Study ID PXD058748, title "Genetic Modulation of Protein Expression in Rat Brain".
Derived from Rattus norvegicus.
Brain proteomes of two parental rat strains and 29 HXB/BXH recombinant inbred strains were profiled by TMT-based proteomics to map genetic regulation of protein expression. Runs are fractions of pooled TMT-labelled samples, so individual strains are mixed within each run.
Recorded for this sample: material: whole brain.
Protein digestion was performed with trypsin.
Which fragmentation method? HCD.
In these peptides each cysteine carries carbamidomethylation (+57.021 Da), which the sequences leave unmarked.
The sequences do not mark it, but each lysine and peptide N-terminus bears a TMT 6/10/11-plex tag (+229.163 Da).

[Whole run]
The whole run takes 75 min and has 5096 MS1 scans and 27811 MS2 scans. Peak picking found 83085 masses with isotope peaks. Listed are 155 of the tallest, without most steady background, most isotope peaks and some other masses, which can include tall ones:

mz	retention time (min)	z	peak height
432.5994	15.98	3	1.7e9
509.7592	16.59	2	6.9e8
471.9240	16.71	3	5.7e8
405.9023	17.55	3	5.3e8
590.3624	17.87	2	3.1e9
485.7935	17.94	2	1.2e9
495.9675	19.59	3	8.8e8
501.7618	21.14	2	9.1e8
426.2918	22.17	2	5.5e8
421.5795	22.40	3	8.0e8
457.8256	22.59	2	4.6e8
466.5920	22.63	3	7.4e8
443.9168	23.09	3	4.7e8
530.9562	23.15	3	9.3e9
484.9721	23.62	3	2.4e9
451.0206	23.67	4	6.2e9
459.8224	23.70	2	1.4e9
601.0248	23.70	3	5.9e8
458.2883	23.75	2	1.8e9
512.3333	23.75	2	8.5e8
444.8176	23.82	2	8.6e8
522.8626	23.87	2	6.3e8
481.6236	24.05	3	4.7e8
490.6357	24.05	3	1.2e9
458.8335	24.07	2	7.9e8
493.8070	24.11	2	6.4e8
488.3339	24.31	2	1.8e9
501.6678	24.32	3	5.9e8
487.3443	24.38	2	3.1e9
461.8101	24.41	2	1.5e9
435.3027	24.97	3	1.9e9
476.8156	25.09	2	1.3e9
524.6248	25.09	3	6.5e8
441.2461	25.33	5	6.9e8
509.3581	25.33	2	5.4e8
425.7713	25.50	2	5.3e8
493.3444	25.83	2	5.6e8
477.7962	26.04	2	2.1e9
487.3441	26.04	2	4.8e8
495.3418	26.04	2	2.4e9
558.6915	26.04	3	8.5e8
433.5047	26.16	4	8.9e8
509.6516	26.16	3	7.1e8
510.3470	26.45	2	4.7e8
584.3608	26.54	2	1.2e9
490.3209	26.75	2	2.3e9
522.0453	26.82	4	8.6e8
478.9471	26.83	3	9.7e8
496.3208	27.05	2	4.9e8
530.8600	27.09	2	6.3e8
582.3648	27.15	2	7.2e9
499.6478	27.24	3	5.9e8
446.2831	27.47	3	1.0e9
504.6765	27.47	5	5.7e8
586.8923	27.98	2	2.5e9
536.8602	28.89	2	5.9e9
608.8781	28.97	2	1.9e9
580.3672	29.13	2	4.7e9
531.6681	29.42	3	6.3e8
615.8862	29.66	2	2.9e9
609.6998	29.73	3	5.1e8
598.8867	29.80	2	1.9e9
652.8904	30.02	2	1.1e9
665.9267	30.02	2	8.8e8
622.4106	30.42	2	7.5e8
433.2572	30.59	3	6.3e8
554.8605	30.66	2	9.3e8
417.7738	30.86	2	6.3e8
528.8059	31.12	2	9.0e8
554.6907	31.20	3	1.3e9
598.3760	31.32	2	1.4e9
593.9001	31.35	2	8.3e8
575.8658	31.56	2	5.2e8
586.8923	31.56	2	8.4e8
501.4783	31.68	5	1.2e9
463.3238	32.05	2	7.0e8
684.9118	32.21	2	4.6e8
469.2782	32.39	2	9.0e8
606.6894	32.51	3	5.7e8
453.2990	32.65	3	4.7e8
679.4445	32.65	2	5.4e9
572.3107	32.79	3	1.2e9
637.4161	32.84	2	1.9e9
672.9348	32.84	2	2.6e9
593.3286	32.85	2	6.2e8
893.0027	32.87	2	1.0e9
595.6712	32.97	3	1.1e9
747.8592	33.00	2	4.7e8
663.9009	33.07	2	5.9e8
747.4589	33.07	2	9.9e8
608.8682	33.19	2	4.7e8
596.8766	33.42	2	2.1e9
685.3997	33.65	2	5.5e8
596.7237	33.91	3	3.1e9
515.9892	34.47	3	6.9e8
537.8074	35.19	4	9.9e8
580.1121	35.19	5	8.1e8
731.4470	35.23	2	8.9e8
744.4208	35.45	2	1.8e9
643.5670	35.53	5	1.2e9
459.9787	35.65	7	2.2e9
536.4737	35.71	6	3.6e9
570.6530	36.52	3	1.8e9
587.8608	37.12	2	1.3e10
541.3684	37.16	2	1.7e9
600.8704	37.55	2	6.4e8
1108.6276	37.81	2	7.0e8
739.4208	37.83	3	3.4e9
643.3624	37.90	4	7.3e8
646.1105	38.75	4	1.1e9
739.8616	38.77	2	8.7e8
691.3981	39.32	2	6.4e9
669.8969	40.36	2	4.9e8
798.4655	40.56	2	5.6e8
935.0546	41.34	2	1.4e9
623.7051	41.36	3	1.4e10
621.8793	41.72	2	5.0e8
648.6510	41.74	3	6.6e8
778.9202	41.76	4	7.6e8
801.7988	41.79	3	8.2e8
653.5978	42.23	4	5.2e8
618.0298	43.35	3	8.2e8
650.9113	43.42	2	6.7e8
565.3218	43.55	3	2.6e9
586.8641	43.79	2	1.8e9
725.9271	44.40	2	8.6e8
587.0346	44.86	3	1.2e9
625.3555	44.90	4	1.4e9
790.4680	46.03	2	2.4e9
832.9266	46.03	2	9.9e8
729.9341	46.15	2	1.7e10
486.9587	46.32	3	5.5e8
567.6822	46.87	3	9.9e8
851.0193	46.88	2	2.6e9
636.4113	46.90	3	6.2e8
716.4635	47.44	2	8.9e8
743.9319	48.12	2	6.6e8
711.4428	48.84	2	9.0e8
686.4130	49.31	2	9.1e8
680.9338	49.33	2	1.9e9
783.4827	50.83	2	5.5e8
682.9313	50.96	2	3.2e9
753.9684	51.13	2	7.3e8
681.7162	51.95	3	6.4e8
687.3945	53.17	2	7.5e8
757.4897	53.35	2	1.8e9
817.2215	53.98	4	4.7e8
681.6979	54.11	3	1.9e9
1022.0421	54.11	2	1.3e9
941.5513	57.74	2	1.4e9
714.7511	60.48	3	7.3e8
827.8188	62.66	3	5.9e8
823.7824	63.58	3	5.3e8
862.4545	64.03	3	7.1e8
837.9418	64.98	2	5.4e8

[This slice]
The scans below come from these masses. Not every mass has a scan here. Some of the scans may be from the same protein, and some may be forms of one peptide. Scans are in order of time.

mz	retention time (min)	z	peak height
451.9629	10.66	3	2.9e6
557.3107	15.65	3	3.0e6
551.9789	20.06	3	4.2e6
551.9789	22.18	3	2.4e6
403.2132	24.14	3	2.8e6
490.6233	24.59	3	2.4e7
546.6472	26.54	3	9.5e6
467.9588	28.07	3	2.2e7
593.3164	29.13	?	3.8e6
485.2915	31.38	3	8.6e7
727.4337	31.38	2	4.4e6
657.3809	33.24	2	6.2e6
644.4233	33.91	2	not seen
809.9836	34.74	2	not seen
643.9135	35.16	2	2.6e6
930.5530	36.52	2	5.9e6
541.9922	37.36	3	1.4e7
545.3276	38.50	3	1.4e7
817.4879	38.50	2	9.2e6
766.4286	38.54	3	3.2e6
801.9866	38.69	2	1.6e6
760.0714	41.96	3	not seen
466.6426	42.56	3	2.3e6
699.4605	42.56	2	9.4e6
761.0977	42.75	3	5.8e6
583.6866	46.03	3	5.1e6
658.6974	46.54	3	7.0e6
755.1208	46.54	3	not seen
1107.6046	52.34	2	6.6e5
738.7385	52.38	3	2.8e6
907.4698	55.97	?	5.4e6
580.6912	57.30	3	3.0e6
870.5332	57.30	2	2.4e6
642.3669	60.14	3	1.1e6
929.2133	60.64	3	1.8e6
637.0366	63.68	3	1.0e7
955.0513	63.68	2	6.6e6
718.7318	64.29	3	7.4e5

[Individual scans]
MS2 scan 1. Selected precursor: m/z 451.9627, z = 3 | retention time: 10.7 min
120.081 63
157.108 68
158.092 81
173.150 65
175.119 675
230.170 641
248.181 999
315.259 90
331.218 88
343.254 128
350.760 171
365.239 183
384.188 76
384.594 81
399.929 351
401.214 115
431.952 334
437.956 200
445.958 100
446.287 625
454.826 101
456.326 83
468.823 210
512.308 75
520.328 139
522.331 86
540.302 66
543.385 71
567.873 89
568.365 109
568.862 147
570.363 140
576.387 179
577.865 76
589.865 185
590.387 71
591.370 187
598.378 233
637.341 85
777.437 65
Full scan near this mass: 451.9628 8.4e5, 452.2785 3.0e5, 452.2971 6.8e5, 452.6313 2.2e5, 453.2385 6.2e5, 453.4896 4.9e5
Candidate: IKPRPER
Probability correct: 90%
From: RNA polymerase II subunit A C-terminal domain phosphatase SSU72 (Ssu72, Q4KLK9)
Ion assignments:
y1+	175.12
whole tag	230.17
prec-NH3+++	446.29
b4-NH3++	468.82
b2++	350.76
b1+	343.25
y3+	401.21
prec-H2O+++	445.96
a1+	315.26
y5-NH3+	637.34
y1-NH3+	158.09
y3-NH3+	384.19
b6++	590.39
y1-H2O+	157.11

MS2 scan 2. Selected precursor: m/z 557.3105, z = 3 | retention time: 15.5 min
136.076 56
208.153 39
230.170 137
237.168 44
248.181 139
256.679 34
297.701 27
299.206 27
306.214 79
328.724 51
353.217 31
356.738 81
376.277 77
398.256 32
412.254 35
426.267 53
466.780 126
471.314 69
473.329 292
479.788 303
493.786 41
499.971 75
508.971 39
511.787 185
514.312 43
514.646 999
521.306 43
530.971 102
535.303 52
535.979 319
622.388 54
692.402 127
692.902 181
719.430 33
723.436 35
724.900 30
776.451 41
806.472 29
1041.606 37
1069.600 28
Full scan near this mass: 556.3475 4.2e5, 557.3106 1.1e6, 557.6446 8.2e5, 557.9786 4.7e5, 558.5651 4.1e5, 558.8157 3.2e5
Candidate: GRPVTM[Oxidation]YM[Oxidation]PK
Probability correct: 60%
Other possibilities: anything else, probability 40%
From: EMAP like 1 (Eml1, A0A8I6AD94), if the peptide is right
Ion assignments:
prec-CH4SO+++	535.98
y2+	473.33
whole tag	230.17
y1+	376.28
imm Y	136.08
b4-NH3+	622.39
b2-NH3+	426.27
y2++	237.17
b5-NH3+	723.44
y4-CH4SO+	719.43

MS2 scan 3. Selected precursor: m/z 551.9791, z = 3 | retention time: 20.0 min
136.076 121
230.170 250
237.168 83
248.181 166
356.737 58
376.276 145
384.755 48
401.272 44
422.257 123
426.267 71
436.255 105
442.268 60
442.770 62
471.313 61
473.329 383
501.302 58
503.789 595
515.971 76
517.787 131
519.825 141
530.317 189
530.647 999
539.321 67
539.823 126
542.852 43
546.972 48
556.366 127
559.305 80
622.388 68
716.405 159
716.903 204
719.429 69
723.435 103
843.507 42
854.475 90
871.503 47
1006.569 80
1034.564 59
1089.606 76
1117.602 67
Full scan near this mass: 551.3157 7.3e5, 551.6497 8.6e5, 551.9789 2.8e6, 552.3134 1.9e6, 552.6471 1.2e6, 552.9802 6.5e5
Candidate: GRPVTMYM[Oxidation]PK
Probability correct: 90%
From: EMAP like 1 (Eml1, A0A8I6AD94)
Ion assignments:
prec-CH4SO+++	530.65
y2+	473.33
whole tag	230.17
y1+	376.28
b7++	517.79
y3-CH4SO+	556.37
imm Y	136.08
b6++	436.26
b5-NH3+	723.44
b6-NH3+	854.48
y2++	237.17
a7+	1006.57
b2-NH3+	426.27
y4-CH4SO+	719.43
b4-NH3+	622.39
b8-CH4SO+	1117.60
b7+	1034.56
b6+	871.50
a6+	843.51

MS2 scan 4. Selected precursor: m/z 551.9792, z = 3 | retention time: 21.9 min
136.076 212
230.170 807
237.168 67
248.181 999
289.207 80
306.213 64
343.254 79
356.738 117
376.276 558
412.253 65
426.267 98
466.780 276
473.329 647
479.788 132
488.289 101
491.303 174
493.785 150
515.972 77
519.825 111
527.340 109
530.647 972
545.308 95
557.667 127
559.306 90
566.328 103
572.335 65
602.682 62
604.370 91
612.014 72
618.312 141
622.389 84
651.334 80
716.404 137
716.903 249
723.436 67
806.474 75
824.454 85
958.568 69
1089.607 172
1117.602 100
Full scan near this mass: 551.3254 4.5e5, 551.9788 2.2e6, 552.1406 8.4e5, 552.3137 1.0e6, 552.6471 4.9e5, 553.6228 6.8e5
Same precursor as scan 3, but 2 min later. A modification may sit on another residue here, which would move the fragments between the two sites. Recurring here: that scan's y1+, y2+ and y2++.
Candidate: GRPVTM[Oxidation]YMPK
Probability correct: 85%
Other possibilities: anything else, probability 15%
From: EMAP like 1 (Eml1, A0A8I6AD94)
Ion assignments:
prec-CH4SO+++	530.65
whole tag	230.17
y2+	473.33
y1+	376.28
imm Y	136.08
b8-CH4SO+	1117.60
b2-NH3+	426.27
y3+	604.37
b4-NH3+	622.39
b5-NH3+	723.44
y2++	237.17

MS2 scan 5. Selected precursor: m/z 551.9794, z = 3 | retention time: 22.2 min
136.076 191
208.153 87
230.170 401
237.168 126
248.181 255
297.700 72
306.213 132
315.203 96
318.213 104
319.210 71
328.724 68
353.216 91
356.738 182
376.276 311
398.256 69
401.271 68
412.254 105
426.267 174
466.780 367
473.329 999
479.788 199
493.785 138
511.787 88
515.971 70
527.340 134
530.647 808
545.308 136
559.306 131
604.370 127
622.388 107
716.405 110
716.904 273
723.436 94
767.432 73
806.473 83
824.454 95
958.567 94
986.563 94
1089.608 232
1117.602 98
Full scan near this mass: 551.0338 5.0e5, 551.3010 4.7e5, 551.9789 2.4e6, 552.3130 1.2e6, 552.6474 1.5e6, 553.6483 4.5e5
The same precursor as scan 4 and at about the same time. Recurring here: scan 4's y1+, y2+, y2++ and y3+.
Candidate: GRPVTM[Oxidation]YMPK
Probability correct: 90%
From: EMAP like 1 (Eml1, A0A8I6AD94)
Ion assignments:
y2+	473.33
prec-CH4SO+++	530.65
whole tag	230.17
y1+	376.28
imm Y	136.08
b2-NH3+	426.27
y3+	604.37
y2++	237.17
b4-NH3+	622.39
b8-CH4SO+	1117.60
b5-NH3+	723.44
b7-CH4SO+	986.56
y4+	767.43

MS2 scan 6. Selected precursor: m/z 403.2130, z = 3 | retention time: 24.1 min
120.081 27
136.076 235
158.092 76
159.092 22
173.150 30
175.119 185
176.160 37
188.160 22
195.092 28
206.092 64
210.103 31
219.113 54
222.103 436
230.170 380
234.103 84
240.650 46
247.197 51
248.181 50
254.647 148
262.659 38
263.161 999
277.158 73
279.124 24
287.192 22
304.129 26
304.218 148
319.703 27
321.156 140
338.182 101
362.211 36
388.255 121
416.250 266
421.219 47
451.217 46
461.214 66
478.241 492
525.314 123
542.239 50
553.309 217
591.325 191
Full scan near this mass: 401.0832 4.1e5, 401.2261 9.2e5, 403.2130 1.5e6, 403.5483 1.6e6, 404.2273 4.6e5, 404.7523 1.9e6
Candidate: WHLGM[Oxidation]YR
Probability correct: 99%
From: Arylsulfatase B (Arsb, P50430)
Ion assignments:
y4-CH4SO+	478.24
whole tag	230.17
b1+	416.25
imm Y	136.08
b2+	553.31
y5-CH4SO+	591.33
y1+	175.12
y2-NH3+	321.16
a2+	525.31
a1+	388.26
y2+	338.18
y1-NH3+	158.09
b2++	277.16
y5+++	219.11
y4+	542.24
y3-CH4SO+	421.22
b4++	362.21
imm W	159.09

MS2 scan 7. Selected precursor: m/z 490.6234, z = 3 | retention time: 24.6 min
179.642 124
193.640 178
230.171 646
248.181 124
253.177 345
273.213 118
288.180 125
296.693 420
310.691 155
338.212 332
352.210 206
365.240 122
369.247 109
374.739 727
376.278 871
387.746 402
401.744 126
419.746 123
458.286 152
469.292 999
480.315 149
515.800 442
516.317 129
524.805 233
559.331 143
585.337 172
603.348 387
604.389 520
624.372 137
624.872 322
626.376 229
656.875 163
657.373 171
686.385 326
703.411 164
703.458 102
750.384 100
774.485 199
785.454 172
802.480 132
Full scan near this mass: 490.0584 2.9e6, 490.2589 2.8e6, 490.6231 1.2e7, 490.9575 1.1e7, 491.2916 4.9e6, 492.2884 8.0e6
Candidate: RFSM[Oxidation]VIDK
Probability correct: 99%
From: Peroxiredoxin-5, mitochondrial (Prdx5, Q9R063)
Ion assignments:
prec-CH4SO+++	469.29
y1+	376.28
whole tag	230.17
y3+	604.39
b3-NH3+	603.35
b1++	193.64
b4-CH4SO+	703.41
b3++	310.69
b5-CH4SO+	802.48
b2-NH3+	516.32
y4+	703.46
b4-NH3+	750.38

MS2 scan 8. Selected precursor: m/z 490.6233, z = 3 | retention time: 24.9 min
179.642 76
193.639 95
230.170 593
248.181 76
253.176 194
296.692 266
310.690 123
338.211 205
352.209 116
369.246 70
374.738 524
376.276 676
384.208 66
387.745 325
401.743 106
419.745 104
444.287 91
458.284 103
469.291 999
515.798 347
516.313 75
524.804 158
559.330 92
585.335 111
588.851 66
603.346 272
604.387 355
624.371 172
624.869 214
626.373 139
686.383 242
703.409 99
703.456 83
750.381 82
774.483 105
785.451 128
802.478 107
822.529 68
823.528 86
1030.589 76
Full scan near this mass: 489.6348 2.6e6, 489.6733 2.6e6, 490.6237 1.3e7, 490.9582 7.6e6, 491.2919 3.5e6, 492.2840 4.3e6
The same precursor as scan 7 and at about the same time. The peaks in common include that scan's b1++, b3++, y1+, y3+ and y4+.
Candidate: RFSM[Oxidation]VIDK
Probability correct: 99%
From: Peroxiredoxin-5, mitochondrial (Prdx5, Q9R063)
Ion assignments:
prec-CH4SO+++	469.29
y1+	376.28
whole tag	230.17
y3+	604.39
b3-NH3+	603.35
b3++	310.69
b5-CH4SO+	802.48
b4-CH4SO+	703.41
b1++	193.64
y4+	703.46
b4-NH3+	750.38
b7-CH4SO+	1030.59
b2-NH3+	516.31
b4++	384.21

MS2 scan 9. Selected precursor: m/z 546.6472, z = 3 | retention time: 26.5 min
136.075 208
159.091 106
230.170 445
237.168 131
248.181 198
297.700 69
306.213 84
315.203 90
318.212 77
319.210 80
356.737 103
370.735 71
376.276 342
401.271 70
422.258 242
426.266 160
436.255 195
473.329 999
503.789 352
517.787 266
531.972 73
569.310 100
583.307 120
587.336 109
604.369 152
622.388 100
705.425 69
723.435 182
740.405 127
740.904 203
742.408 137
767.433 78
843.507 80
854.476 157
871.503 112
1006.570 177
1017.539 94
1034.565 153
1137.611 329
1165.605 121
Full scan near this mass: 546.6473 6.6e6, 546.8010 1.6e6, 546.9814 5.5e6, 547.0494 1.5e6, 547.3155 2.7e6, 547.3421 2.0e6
Relative to scan 3, the neutral mass is about 16.00 Da lighter. Shared peaks include scan 3's b6+, b6++, b7+, b7++, y1+, y2+ and y2++.
Candidate: GRPVTMYMPK
Probability correct: 99%
From: EMAP like 1 (Eml1, A0A8I6AD94)
Ion assignments:
y2+	473.33
whole tag	230.17
y1+	376.28
a8+	1137.61
b7++	517.79
imm Y	136.08
b6++	436.26
b5-NH3+	723.44
a7+	1006.57
b2-NH3+	426.27
b6-NH3+	854.48
b7+	1034.57
y3+	604.37
y2++	237.17
b8+	1165.61
b8++	583.31
b6+	871.50
b4-NH3+	622.39
b7-NH3+	1017.54
a6+	843.51
y4+	767.43
b5++	370.74

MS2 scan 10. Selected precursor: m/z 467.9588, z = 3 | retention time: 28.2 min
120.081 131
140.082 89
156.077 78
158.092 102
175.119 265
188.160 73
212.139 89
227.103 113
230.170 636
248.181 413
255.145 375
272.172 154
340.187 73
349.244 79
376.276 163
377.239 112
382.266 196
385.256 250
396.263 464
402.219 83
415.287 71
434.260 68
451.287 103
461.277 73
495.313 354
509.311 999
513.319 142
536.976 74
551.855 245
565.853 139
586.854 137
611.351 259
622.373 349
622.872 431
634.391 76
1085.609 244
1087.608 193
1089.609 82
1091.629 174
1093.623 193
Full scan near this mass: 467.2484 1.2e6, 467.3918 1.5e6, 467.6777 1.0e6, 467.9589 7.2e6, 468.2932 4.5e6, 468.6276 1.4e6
Candidate: FGKPELPR
Probability correct: 99%
From: Cyclin-G-associated kinase (Gak, P97874)
Ion assignments:
b5++	509.31
whole tag	230.17
b3++	396.26
y2-NH3+	255.15
y1+	175.12
y5+	611.35
y3+	385.26
y2+	272.17
y7++	513.32
b6++	565.85
imm F	120.08
PE internal	227.10
b1+	377.24
y1-NH3+	158.09
a1+	349.24
PEL internal	340.19
GK internal	415.29
b2+	434.26

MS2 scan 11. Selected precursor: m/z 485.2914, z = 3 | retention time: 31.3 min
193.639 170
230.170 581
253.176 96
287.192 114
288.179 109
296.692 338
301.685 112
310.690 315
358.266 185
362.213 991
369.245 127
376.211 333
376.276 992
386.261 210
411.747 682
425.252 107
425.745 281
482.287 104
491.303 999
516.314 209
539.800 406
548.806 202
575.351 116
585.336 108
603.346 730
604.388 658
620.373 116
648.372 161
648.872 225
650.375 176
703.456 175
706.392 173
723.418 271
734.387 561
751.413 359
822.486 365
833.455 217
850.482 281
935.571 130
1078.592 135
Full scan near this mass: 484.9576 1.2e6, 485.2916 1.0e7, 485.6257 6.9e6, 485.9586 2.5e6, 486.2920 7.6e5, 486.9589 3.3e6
Compared with scan 8, this peptide measures about 16.00 Da lighter. The peaks in common include scan 8's b1++, b3++, y1+, y3+ and y4+. Moved by the same mass, divided by the ion's charge: that scan's b4++ to 376.21.
Candidate: RFSMVIDK
Probability correct: 99%
From: Peroxiredoxin-5, mitochondrial (Prdx5, Q9R063)
Ion assignments:
y2+	491.30
y1+	376.28
b3-NH3+	603.35
y3+	604.39
whole tag	230.17
b4-NH3+	734.39
b7++	539.80
a5+	822.49
b4+	751.41
b4++	376.21
b3++	310.69
b5+	850.48
b5++	425.75
a4+	723.42
b5-NH3+	833.46
b2-NH3+	516.31
y1-H2O+	358.27
y4+	703.46
b1++	193.64
b7+	1078.59
b3+	620.37
b3-H2O++	301.69
b6++	482.29

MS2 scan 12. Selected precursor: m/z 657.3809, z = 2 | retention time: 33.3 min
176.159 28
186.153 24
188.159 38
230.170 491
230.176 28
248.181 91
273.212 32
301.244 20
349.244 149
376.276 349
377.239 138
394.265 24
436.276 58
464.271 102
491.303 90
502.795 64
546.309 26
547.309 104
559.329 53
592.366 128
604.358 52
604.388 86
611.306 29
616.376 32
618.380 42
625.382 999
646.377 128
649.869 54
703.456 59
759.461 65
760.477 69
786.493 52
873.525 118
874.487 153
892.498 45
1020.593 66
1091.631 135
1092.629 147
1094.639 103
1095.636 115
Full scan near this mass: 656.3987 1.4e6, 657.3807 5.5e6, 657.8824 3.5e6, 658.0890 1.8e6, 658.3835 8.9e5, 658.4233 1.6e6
Relative to scan 8, this peptide measures about 156.10 Da lighter. The peaks in common include that scan's y1+, y3+ and y4+.
Candidate: FSM[Oxidation]VIDK
Probability correct: 99%
From: Peroxiredoxin-5, mitochondrial (Prdx5, Q9R063)
Ion assignments:
prec-CH4SO++	625.38
whole tag	230.17
y1+	376.28
b6-CH4SO+	874.49
a1+	349.24
b1+	377.24
b4-CH4SO+	646.38
y6-CH4SO+	873.53
b3-CH4SO+	547.31
b2+	464.27
y2+	491.30
y3+	604.39
b5-CH4SO+	759.46
y4+	703.46
a2+	436.28
y5-CH4SO+	786.49
b3+	611.31

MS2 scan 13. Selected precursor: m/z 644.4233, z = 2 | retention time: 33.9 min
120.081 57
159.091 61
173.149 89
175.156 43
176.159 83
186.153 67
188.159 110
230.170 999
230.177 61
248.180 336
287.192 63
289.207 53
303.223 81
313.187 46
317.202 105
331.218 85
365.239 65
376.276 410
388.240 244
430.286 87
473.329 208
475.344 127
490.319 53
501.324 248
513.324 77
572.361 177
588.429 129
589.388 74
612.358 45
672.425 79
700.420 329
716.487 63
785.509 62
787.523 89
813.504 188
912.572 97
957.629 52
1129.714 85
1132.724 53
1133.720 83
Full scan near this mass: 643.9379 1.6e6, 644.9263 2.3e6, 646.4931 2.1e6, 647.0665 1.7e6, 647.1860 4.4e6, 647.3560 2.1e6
Candidate: TGIAQLVK
Probability correct: 99%
From: eIF-2-alpha kinase GCN2 (Eif2ak4, D4A7V9)
Ion assignments:
whole tag	230.17
y1+	376.28
b5+	700.42
b3+	501.32
b2+	388.24
a3+	473.33
b6+	813.50
b4+	572.36
y3+	588.43
y2+	475.34
b7+	912.57
y5+	787.52
b1+	331.22
a1+	303.22
a5+	672.43
y4+	716.49
a6+	785.51
y7+	957.63
IAQ internal	313.19

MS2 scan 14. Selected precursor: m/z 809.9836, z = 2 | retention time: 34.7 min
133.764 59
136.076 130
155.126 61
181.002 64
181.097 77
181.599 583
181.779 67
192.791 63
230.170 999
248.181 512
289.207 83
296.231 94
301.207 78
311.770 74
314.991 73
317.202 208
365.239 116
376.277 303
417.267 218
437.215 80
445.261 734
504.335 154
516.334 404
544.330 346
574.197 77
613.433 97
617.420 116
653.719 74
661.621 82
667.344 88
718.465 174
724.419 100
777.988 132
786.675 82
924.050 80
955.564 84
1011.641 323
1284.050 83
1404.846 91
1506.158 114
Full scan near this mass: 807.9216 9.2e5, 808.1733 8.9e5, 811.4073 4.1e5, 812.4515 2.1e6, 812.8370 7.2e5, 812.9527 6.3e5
Candidate: SQVPM[Oxidation]ITLQK
Probability correct: 99%
From: TNF receptor-associated factor (Traf3, A0A0G2K7X2)
Ion assignments:
whole tag	230.17
b2+	445.26
a3+	516.33
b3+	544.33
y7-CH4SO+	1011.64
y1+	376.28
a2+	417.27
b1+	317.20
y4+	718.47
y2+	504.34
prec-CH4SO++	777.99
y3+	617.42
b5-CH4SO+	724.42
a1+	289.21

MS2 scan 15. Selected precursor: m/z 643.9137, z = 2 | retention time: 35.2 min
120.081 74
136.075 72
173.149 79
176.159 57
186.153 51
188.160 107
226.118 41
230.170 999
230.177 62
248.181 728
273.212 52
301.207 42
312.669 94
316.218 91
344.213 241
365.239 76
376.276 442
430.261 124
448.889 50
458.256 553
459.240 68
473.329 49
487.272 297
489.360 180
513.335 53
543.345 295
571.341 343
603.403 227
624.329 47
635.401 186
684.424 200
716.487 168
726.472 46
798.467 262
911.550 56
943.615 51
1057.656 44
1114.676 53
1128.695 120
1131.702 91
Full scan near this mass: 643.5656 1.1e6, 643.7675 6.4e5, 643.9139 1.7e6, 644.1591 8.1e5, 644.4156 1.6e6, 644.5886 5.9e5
Candidate: NNILNLK
Probability correct: 75%
Other possibilities: NNLINLK, probability 10%; anything else, probability 15%
Mass alone cannot separate the I and L versions.
From: eIF-2-alpha kinase GCN2 (Eif2ak4, D4A7V9)
Ion assignments under the best match:
whole tag	230.17
b2+	458.26
y1+	376.28
b3+	571.34
a3+	543.35
b5+	798.47
b1+	344.21
y3+	603.40
b4+	684.42
prec-NH3++	635.40
y2+	489.36
y4+	716.49
a2+	430.26
a1+	316.22
b6+	911.55
y6+	943.62

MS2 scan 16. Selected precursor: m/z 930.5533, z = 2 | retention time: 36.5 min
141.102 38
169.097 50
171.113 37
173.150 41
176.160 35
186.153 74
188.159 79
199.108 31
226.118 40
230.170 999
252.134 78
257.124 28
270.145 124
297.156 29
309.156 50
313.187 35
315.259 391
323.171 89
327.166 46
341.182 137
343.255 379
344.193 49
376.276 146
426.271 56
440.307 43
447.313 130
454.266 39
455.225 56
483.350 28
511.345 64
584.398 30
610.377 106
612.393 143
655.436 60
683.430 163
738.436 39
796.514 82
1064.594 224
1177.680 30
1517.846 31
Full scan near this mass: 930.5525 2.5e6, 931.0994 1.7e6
Candidate: LPATALPTQQYAK
Probability correct: 99%
From: AKT1 substrate 1 (Proline-rich) (Predicted), isoform CRA_e (Akt1s1_predicted, A6JAT0)
Ion assignments:
whole tag	230.17
a1+	315.26
b1+	343.26
y7+	1064.59
b5+	683.43
y1+	376.28
b4+	612.39
PATA internal	341.18
y2+	447.31
PAT internal	270.15
y3+	610.38
b6+	796.51
PAT-H2O internal	252.13
b3+	511.35
a5+	655.44
PTQQ internal	455.23
PTQ-H2O internal	309.16
PA internal	169.10
PTQ internal	327.17
b2+	440.31
y4+	738.44
PATAL internal	454.27
PA-CO internal	141.10
PT-CO internal	171.11
y12+	1517.85
PT internal	199.11
y8+	1177.68
a4+	584.40
QQ internal	257.12
a3+	483.35

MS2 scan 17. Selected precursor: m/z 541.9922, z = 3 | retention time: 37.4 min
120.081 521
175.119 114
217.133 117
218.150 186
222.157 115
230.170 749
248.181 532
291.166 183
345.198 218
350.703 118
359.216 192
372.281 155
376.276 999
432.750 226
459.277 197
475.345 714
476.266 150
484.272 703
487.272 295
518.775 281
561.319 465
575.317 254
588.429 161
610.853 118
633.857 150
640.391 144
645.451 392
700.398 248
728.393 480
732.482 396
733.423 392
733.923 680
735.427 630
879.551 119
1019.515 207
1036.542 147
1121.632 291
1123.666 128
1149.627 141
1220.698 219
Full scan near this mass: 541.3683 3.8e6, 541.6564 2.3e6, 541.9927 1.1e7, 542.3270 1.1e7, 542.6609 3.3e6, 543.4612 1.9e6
Candidate: DRPFFSGLVK
Probability correct: 99%
From: Nucleoside diphosphate kinase A (Nme1, Q05982)
Ion assignments:
y1+	376.28
whole tag	230.17
y2+	475.35
b2-NH3+	484.27
imm F	120.08
b4-NH3+	728.39
y5+	732.48
y4+	645.45
a8+	1121.63
b7++	518.78
b8++	575.32
b1+	345.20
b7-NH3+	1019.52
b3-NH3++	291.17
y3+	588.43
b7+	1036.54
y9++	640.39
b8+	1149.63
y8+	1123.67
y6+	879.55

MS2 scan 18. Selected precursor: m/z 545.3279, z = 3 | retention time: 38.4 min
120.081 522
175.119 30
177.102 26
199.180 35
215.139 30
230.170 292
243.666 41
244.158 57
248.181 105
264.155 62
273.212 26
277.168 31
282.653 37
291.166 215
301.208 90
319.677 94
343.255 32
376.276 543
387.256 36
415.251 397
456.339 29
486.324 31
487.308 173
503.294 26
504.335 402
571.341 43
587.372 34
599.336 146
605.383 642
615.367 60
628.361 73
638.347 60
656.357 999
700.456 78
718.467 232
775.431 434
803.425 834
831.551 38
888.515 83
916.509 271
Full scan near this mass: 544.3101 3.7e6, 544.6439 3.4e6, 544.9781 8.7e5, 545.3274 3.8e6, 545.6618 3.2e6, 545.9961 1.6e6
Candidate: ANPSGFLLTQK
Probability correct: 99%
From: Inositol polyphosphate 5-phosphatase K (Inpp5k, Q5XIU8)
Ion assignments:
b5+	656.36
b6+	803.43
y3+	605.38
y1+	376.28
imm F	120.08
a6+	775.43
y2+	504.34
b2+	415.25
whole tag	230.17
b7+	916.51
y4+	718.47
y2-NH3+	487.31
b4+	599.34
b1+	301.21
a7+	888.52
y4-H2O+	700.46
a5+	628.36
b5-H2O+	638.35
y2-NH3++	244.16
a4+	571.34
y5+	831.55
a2+	387.26
y3-H2O+	587.37
y2-H2O+	486.32
LT internal	215.14
a1+	273.21

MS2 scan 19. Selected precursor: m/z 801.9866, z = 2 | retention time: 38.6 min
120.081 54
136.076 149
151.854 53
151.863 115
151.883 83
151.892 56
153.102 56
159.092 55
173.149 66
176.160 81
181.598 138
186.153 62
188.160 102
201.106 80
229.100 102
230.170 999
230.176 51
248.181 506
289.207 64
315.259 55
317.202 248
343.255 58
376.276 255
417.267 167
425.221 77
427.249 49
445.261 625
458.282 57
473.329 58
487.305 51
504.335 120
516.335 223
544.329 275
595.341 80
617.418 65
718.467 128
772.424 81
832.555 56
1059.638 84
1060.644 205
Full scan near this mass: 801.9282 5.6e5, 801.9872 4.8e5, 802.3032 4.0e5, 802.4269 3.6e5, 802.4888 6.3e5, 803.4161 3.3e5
Against scan 14, this peptide measures about 15.99 Da lighter. The peaks in common include that scan's b1+, b2+, b3+, y1+, y2+, y3+ and y4+.
Candidate: SQVPMITLQK
Probability correct: 99%
From: TNF receptor-associated factor (Traf3, A0A0G2K7X2)
Ion assignments:
whole tag	230.17
b2+	445.26
b3+	544.33
y1+	376.28
b1+	317.20
a3+	516.34
a2+	417.27
y4+	718.47
y2+	504.34
PM internal	229.10
y7+	1059.64
b5+	772.42
PM-CO internal	201.11
y3+	617.42
a1+	289.21
y2-NH3+	487.31
b2-H2O+	427.25

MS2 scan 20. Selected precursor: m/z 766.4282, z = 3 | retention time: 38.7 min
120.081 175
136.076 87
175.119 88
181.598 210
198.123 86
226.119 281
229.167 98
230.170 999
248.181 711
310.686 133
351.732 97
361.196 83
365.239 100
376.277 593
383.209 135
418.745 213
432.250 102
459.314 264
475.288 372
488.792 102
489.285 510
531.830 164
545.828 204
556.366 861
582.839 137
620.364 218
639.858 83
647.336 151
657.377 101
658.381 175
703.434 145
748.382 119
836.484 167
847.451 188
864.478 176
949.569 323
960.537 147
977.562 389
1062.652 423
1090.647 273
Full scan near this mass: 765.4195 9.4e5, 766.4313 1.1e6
Candidate: YRDTVLLPQTNFPM[Oxidation]K
Probability correct: 99%
From: Isoleucine--tRNA ligase, mitochondrial (Iars2, A0A0G2K261)
Ion assignments:
whole tag	230.17
y3-CH4SO+	556.37
y1+	376.28
b6++	489.29
a7+	1062.65
b6+	977.56
a6+	949.57
b7+	1090.65
y2-CH4SO+	459.31
y3+	620.36
b7++	545.83
b5-NH3+	847.45
b5+	864.48
b9++	658.38
imm F	120.08
a5+	836.48
b3-NH3+	647.34
b6-NH3+	960.54
y4-CH4SO+	703.43
b4++	383.21
y3++	310.69
b4-NH3+	748.38
a1+	365.24
imm Y	136.08

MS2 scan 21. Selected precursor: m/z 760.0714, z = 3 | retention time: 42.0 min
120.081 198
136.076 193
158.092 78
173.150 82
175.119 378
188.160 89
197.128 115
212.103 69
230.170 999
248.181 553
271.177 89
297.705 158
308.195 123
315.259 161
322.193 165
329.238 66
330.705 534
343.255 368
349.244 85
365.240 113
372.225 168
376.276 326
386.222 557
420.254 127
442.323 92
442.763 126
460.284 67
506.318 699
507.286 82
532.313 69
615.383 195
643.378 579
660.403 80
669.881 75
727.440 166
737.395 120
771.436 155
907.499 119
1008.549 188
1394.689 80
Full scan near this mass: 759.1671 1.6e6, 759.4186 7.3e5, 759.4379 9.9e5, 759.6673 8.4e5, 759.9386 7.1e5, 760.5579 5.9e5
Candidate: LYHQLEQETGIQTGYLR
Probability correct: 99%
From: Pyruvate dehydrogenase phosphatase regulatory subunit, mitochondrial (Pdpr, A0A8I5ZQQ3)
Ion assignments:
whole tag	230.17
b2+	506.32
b3+	643.38
b4++	386.22
y1+	175.12
b1+	343.26
a3+	615.38
imm Y	136.08
y9+	1008.55
b3++	322.19
a1+	315.26
b4+	771.44
b5++	442.76
y6+	737.40
y8+	907.50
y2-NH3+	271.18
b6++	507.29
y12+	1394.69
y1-NH3+	158.09

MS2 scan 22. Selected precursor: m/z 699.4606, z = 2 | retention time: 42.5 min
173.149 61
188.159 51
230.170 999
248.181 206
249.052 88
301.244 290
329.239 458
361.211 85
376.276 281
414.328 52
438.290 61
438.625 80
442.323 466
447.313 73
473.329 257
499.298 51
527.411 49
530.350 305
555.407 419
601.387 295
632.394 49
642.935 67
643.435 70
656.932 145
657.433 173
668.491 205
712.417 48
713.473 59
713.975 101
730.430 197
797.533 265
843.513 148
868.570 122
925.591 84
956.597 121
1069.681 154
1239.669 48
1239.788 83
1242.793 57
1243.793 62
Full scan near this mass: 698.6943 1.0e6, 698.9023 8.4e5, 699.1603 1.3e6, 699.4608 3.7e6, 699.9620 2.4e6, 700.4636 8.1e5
Candidate: VLLLEAGPK
Probability correct: 99%
From: Choline dehydrogenase, mitochondrial (Chdh, Q6UPE0)
Ion assignments:
whole tag	230.17
b2+	442.32
b1+	329.24
b3+	555.41
y3+	530.35
y4+	601.39
a1+	301.24
y1+	376.28
b5+	797.53
y2+	473.33
b4+	668.49
y5+	730.43
y8+	1069.68
y6+	843.51
b6+	868.57
y7+	956.60
b7+	925.59
a2+	414.33
a3+	527.41
y5-H2O+	712.42

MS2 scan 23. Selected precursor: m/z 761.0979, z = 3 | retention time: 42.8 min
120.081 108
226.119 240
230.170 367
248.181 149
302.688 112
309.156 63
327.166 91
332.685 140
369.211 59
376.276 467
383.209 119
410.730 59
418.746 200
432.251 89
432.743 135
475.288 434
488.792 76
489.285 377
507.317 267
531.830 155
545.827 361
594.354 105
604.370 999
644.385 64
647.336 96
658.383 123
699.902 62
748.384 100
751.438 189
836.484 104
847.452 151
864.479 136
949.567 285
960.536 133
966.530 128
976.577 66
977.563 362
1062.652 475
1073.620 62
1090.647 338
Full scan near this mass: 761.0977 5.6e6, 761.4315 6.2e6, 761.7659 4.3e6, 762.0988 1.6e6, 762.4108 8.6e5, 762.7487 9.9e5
Compared with scan 20, this peptide measures about 15.99 Da lighter. Shared peaks include that scan's b4++, b5+, b6+, b6++, b7+, b7++, b9++ and y1+. Shifted by that mass, divided by the ion's charge: scan 20's y3+ to 604.37, y3++ to 302.69.
Candidate: YRDTVLLPQTNFPMK
Probability correct: 99%
From: Isoleucine--tRNA ligase, mitochondrial (Iars2, A0A0G2K261)
Ion assignments:
y3+	604.37
a7+	1062.65
y1+	376.28
b6++	489.29
whole tag	230.17
b6+	977.56
b7++	545.83
b7+	1090.65
a6+	949.57
y2+	507.32
PQ internal	226.12
y4+	751.44
b5-NH3+	847.45
b3++	332.69
b5+	864.48
b5++	432.74
b6-NH3+	960.54
y6+	966.53
b9++	658.38
b4++	383.21
y3++	302.69
imm F	120.08
b8++	594.35
a5+	836.48
b4-NH3+	748.38
b3-NH3+	647.34
PQT internal	327.17
PQT-H2O internal	309.16
b7-NH3+	1073.62
b10-H2O++	699.90

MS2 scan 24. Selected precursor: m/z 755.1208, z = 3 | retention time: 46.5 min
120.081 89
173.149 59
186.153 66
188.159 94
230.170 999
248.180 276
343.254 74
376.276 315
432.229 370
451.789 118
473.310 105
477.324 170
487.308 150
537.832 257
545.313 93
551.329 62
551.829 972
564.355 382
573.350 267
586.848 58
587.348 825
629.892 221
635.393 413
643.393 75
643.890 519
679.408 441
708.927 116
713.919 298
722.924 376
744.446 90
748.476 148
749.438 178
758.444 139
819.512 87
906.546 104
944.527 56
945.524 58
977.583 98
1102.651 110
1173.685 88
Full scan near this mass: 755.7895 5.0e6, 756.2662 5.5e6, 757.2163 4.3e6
Candidate: SDLKAEALASAIASTK
Probability correct: 99%
From: Armadillo repeat-containing protein 1 (Armc1, A0A9K3Y717)
Ion assignments:
whole tag	230.17
b6++	551.83
b7++	587.35
b8++	643.89
b9++	679.41
y4+	635.39
y3+	564.36
b10++	722.92
b2+	432.23
y1+	376.28
b10-H2O++	713.92
prec-NH3+++	749.44
y2+	477.32
b5++	487.31
y5+	748.48
b11++	758.44
b4++	451.79
b6+	1102.65
y7+	906.55
y8+	977.58
b3+	545.31
b7+	1173.69
y6+	819.51

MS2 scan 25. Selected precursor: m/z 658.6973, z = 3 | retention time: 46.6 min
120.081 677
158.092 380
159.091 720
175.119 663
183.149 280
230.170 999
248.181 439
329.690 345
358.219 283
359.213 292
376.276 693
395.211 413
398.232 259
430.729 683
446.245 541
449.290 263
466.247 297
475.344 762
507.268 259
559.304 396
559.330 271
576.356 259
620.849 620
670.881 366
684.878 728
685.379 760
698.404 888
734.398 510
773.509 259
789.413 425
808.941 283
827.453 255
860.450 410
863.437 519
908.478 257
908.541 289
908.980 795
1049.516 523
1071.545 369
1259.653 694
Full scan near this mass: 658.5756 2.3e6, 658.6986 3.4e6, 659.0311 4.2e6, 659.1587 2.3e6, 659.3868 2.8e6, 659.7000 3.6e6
Candidate: ESLRPLWEQVQGFR
Probability correct: 99%
From: Lysosomal thioesterase PPT2 (Ppt2, O70489)
Ion assignments:
whole tag	230.17
b4-NH3+	698.40
b9++ isotope	685.38
b9++	684.88
imm W	159.09
y10+	1259.65
imm F	120.08
y1+	175.12
b8++	620.85
b2+	446.25
y8+	1049.52
y7+	863.44
y6+	734.40
y1-NH3+	158.09
b1+	359.21
b6-NH3+	908.54
b4++	358.22
b3+	559.33
y4+	507.27
b5-NH3++	398.23
Probable co-eluting peptide: SQNVMAAASIANIVK (3+), giving y1+ 376.28, y2+ 475.34, b3+ 559.30, y5+ 773.51, b5+ 789.41, b6+ 860.45

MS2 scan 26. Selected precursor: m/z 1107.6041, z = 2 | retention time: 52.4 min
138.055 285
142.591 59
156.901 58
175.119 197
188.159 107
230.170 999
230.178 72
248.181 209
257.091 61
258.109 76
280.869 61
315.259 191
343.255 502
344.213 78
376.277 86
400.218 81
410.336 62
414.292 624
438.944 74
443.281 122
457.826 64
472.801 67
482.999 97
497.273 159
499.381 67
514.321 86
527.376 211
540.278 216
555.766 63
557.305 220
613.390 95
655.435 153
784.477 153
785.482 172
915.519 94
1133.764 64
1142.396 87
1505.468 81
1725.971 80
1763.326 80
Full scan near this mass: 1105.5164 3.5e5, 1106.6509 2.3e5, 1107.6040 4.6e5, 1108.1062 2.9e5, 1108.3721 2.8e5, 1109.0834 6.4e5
Candidate: LAIQEMVSLTSPSAPPTSR
Probability correct: 90%
From: PTPRF interacting protein alpha 2 (Ppfia2, A0A8I6AM56)
Ion assignments:
whole tag	230.17
b2+	414.29
b1+	343.26
y5+	557.31
y5-NH3+	540.28
b3+	527.38
y1+	175.12
a1+	315.26
b5+	784.48
b4+	655.44
b6+	915.52
QE internal	258.11
a3+	499.38

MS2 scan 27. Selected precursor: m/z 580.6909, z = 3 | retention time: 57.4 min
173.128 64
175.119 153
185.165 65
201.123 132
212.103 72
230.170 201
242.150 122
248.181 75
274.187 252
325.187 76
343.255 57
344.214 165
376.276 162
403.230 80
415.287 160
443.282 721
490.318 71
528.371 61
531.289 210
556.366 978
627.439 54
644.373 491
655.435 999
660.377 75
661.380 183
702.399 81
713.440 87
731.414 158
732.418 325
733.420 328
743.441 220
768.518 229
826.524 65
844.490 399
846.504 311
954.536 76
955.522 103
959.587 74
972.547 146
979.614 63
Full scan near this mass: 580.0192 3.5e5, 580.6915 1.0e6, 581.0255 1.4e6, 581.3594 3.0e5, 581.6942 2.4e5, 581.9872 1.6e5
Candidate: NVIVLQTVLQEVR
Probability correct: 99%
From: DIS3 homolog, exosome endoribonuclease and 3'-5' exoribonuclease (Dis3, F7EPZ4)
Ion assignments:
b4+	655.44
b3+	556.37
b2+	443.28
y5+	644.37
y7+	844.49
y2+	274.19
b5+	768.52
y6+	743.44
y4+	531.29
whole tag	230.17
b1+	344.21
a2+	415.29
y1+	175.12
y8+	972.55
TV internal	201.12
LQ internal	242.15
y8-NH3+	955.52
y3+	403.23
y8-H2O+	954.54
TV-CO internal	173.13
b7-H2O+	979.61
a3+	528.37
a4+	627.44

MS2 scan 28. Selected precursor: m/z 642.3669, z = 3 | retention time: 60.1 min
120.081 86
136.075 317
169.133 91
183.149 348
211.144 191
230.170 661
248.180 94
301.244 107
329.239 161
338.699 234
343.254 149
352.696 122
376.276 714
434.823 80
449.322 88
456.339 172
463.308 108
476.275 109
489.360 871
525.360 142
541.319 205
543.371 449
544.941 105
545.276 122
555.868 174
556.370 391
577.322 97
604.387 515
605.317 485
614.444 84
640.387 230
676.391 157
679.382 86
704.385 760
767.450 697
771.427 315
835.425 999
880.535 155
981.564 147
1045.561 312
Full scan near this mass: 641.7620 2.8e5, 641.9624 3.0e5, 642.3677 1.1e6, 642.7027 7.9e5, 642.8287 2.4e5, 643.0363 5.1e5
Candidate: VM[Oxidation]EVMPLIYDLK
Probability correct: 99%
From: Pyruvate dehydrogenase phosphatase regulatory subunit, mitochondrial (Pdpr, A0A8I5ZQQ3)
Ion assignments:
b5+	835.43
y2+	489.36
b4+	704.39
y1+	376.28
y4+	767.45
whole tag	230.17
y3+	604.39
b3+	605.32
PL-CO internal	183.15
imm Y	136.08
b5-CH4SO+	771.43
b7+	1045.56
b4-CH4SO+	640.39
b3-CH4SO+	541.32
PL internal	211.14
b1+	329.24
a4+	676.39
y5+	880.54
b7-CH4SO+	981.56
b2+	476.28
a1+	301.24
a3+	577.32

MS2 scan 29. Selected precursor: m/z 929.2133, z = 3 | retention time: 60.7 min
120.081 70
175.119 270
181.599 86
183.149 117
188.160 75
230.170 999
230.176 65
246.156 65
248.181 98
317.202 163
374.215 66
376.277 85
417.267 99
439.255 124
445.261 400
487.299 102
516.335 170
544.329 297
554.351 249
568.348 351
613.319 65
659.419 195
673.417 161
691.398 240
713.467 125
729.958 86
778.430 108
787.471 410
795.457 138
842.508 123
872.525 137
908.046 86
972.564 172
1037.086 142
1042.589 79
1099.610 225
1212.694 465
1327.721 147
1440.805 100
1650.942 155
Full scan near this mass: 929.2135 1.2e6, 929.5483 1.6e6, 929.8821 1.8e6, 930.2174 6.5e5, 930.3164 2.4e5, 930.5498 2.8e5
Candidate: SQVFSKPILDLGAEELILQAR
Probability correct: 99%
From: Armadillo repeat-containing protein 6 (Armc6, A0A9K3Y7P0)
Ion assignments:
whole tag	230.17
y11+	1212.69
b10++	787.47
b2+	445.26
b6++	568.35
b3+	544.33
y1+	175.12
b4+	691.40
y10+	1099.61
b14++	972.56
a3+	516.34
b1+	317.20
b8++	673.42
y15+	1650.94
y12+	1327.72
b15++	1037.09
b12++	872.53
y6+	713.47
PILD internal	439.26
y7+	842.51
b5+	778.43
y4+	487.30
y13+	1440.81
a2+	417.27
b9++	729.96
b13++	908.05
y9+	1042.59
imm F	120.08
y3+	374.22
y2+	246.16

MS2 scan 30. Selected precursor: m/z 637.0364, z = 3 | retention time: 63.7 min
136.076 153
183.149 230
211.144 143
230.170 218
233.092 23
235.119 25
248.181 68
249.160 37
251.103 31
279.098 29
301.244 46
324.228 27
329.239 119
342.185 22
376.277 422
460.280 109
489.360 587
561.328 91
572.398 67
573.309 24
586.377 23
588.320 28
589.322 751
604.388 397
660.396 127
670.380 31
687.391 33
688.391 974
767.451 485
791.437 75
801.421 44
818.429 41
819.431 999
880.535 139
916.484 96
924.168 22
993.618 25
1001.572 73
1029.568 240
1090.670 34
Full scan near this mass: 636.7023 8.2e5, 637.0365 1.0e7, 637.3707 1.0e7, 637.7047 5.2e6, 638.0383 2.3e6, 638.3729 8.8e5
Relative to scan 28, this peptide measures about 15.99 Da lighter. The peaks in common include scan 28's b1+, y1+, y2+, y3+, y4+ and y5+. Moved by the same mass: scan 28's b2+ to 460.28, b3+ to 589.32, b4+ to 688.39, b5+ to 819.43, b7+ to 1029.57.
Candidate: VMEVMPLIYDLK
Probability correct: 99%
From: Pyruvate dehydrogenase phosphatase regulatory subunit, mitochondrial (Pdpr, A0A8I5ZQQ3)
Ion assignments:
b5+	819.43
b4+	688.39
b3+	589.32
y2+	489.36
y4+	767.45
y1+	376.28
y3+	604.39
b7+	1029.57
PL-CO internal	183.15
whole tag	230.17
imm Y	136.08
PL internal	211.14
y5+	880.54
a4+	660.40
b1+	329.24
b2+	460.28
b6+	916.48
a3+	561.33
a5+	791.44
a7+	1001.57
a1+	301.24
b5-H2O+	801.42
y7+	1090.67
YD-CO internal	251.10
b4-H2O+	670.38
YD internal	279.10
PLI internal	324.23
y6+	993.62
y3-H2O+	586.38
MPL internal	342.19

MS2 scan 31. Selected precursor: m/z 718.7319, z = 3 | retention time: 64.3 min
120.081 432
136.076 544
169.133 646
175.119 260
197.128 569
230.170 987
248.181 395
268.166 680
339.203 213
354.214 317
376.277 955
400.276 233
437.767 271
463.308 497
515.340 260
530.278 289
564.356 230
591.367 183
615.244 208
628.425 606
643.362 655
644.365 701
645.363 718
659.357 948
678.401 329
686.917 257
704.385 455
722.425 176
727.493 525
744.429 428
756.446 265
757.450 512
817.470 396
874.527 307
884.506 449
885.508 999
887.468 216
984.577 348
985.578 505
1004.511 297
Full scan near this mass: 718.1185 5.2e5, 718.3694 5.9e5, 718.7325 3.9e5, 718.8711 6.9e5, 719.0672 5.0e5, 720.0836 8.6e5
Candidate: VSVIVM[Oxidation]LVSEAEM[Oxidation]EK
Probability correct: 90%
From: Tyrosine-protein phosphatase non-receptor type 23 (Ptpn23, O88902)
Ion assignments:
whole tag	230.17
y1+	376.28
b4+	628.43
b5+	727.49
b6+	874.53
y7-CH4SO+	1004.51
b3+	515.34

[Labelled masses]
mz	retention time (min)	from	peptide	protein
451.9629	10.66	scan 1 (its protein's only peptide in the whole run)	IKPRPER	Ssu72 (rests on one peptide)
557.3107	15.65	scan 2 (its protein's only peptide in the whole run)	GRPVTM[Oxidation]YM[Oxidation]PK (uncertain)	Eml1, if the peptide is right (rests on one peptide)
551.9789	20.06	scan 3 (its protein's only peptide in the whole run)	GRPVTMYM[Oxidation]PK	Eml1 (rests on one peptide)
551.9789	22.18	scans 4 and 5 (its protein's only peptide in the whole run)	GRPVTM[Oxidation]YMPK	Eml1 (rests on one peptide)
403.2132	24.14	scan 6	WHLGM[Oxidation]YR	Arsb
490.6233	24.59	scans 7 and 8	RFSM[Oxidation]VIDK	Prdx5
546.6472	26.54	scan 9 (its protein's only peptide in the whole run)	GRPVTMYMPK	Eml1 (rests on one peptide)
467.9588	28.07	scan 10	FGKPELPR	Gak
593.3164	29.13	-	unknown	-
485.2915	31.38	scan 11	RFSMVIDK	Prdx5
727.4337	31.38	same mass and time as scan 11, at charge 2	RFSMVIDK	Prdx5
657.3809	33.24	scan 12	FSM[Oxidation]VIDK	Prdx5
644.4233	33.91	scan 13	TGIAQLVK	Eif2ak4
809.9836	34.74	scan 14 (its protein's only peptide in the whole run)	SQVPM[Oxidation]ITLQK	Traf3 (rests on one peptide)
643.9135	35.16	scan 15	NNILNLK (I or L uncertain)	Eif2ak4
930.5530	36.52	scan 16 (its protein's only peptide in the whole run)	LPATALPTQQYAK	AKT1 substrate 1 (Proline-rich) (Predicted), isoform CRA_e (A6JAT0) (rests on one peptide)
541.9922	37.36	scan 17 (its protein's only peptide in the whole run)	DRPFFSGLVK	Nme1 (rests on one peptide)
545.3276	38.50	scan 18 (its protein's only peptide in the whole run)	ANPSGFLLTQK	Inpp5k (rests on one peptide)
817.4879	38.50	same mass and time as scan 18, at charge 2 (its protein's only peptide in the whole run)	ANPSGFLLTQK	Inpp5k (rests on one peptide)
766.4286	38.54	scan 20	YRDTVLLPQTNFPM[Oxidation]K	Iars2
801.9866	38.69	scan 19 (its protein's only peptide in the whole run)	SQVPMITLQK	Traf3 (rests on one peptide)
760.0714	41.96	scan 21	LYHQLEQETGIQTGYLR	Pdpr
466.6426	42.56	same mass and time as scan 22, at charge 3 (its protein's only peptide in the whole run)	VLLLEAGPK	Chdh (rests on one peptide)
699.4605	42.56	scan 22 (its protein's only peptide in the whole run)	VLLLEAGPK	Chdh (rests on one peptide)
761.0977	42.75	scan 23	YRDTVLLPQTNFPMK	Iars2
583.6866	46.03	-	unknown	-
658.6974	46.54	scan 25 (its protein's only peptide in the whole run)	ESLRPLWEQVQGFR	Ppt2 (rests on one peptide)
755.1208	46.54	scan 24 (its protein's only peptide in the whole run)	SDLKAEALASAIASTK	Armc1 (rests on one peptide)
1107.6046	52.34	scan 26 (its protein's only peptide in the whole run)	LAIQEMVSLTSPSAPPTSR	Ppfia2 (rests on one peptide)
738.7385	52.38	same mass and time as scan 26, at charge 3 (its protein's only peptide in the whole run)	LAIQEMVSLTSPSAPPTSR	Ppfia2 (rests on one peptide)
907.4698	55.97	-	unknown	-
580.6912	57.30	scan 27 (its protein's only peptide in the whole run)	NVIVLQTVLQEVR	Dis3 (rests on one peptide)
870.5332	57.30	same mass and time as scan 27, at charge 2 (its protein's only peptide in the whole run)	NVIVLQTVLQEVR	Dis3 (rests on one peptide)
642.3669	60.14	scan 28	VM[Oxidation]EVMPLIYDLK	Pdpr
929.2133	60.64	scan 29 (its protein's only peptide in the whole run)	SQVFSKPILDLGAEELILQAR	Armc6 (rests on one peptide)
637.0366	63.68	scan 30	VMEVMPLIYDLK	Pdpr
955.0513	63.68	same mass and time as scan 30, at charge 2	VMEVMPLIYDLK	Pdpr
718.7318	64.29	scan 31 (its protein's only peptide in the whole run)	VSVIVM[Oxidation]LVSEAEM[Oxidation]EK	Ptpn23 (rests on one peptide)

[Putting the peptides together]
- Scans 7, 8, 11 and 12: 2 peptides of Peroxiredoxin-5, mitochondrial (Prdx5, Q9R063). These scans cover residues 179-186 of its 213 residues.
- Scans 13 and 15: 2 peptides of eIF-2-alpha kinase GCN2 (Eif2ak4, D4A7V9). These scans cover residues 1129-1135 and 1282-1289 of its 1649 residues.
- Scans 21, 28 and 30: 2 peptides of Pyruvate dehydrogenase phosphatase regulatory subunit, mitochondrial (Pdpr, A0A8I5ZQQ3). These scans cover residues 157-173 and 483-494 of its 928 residues.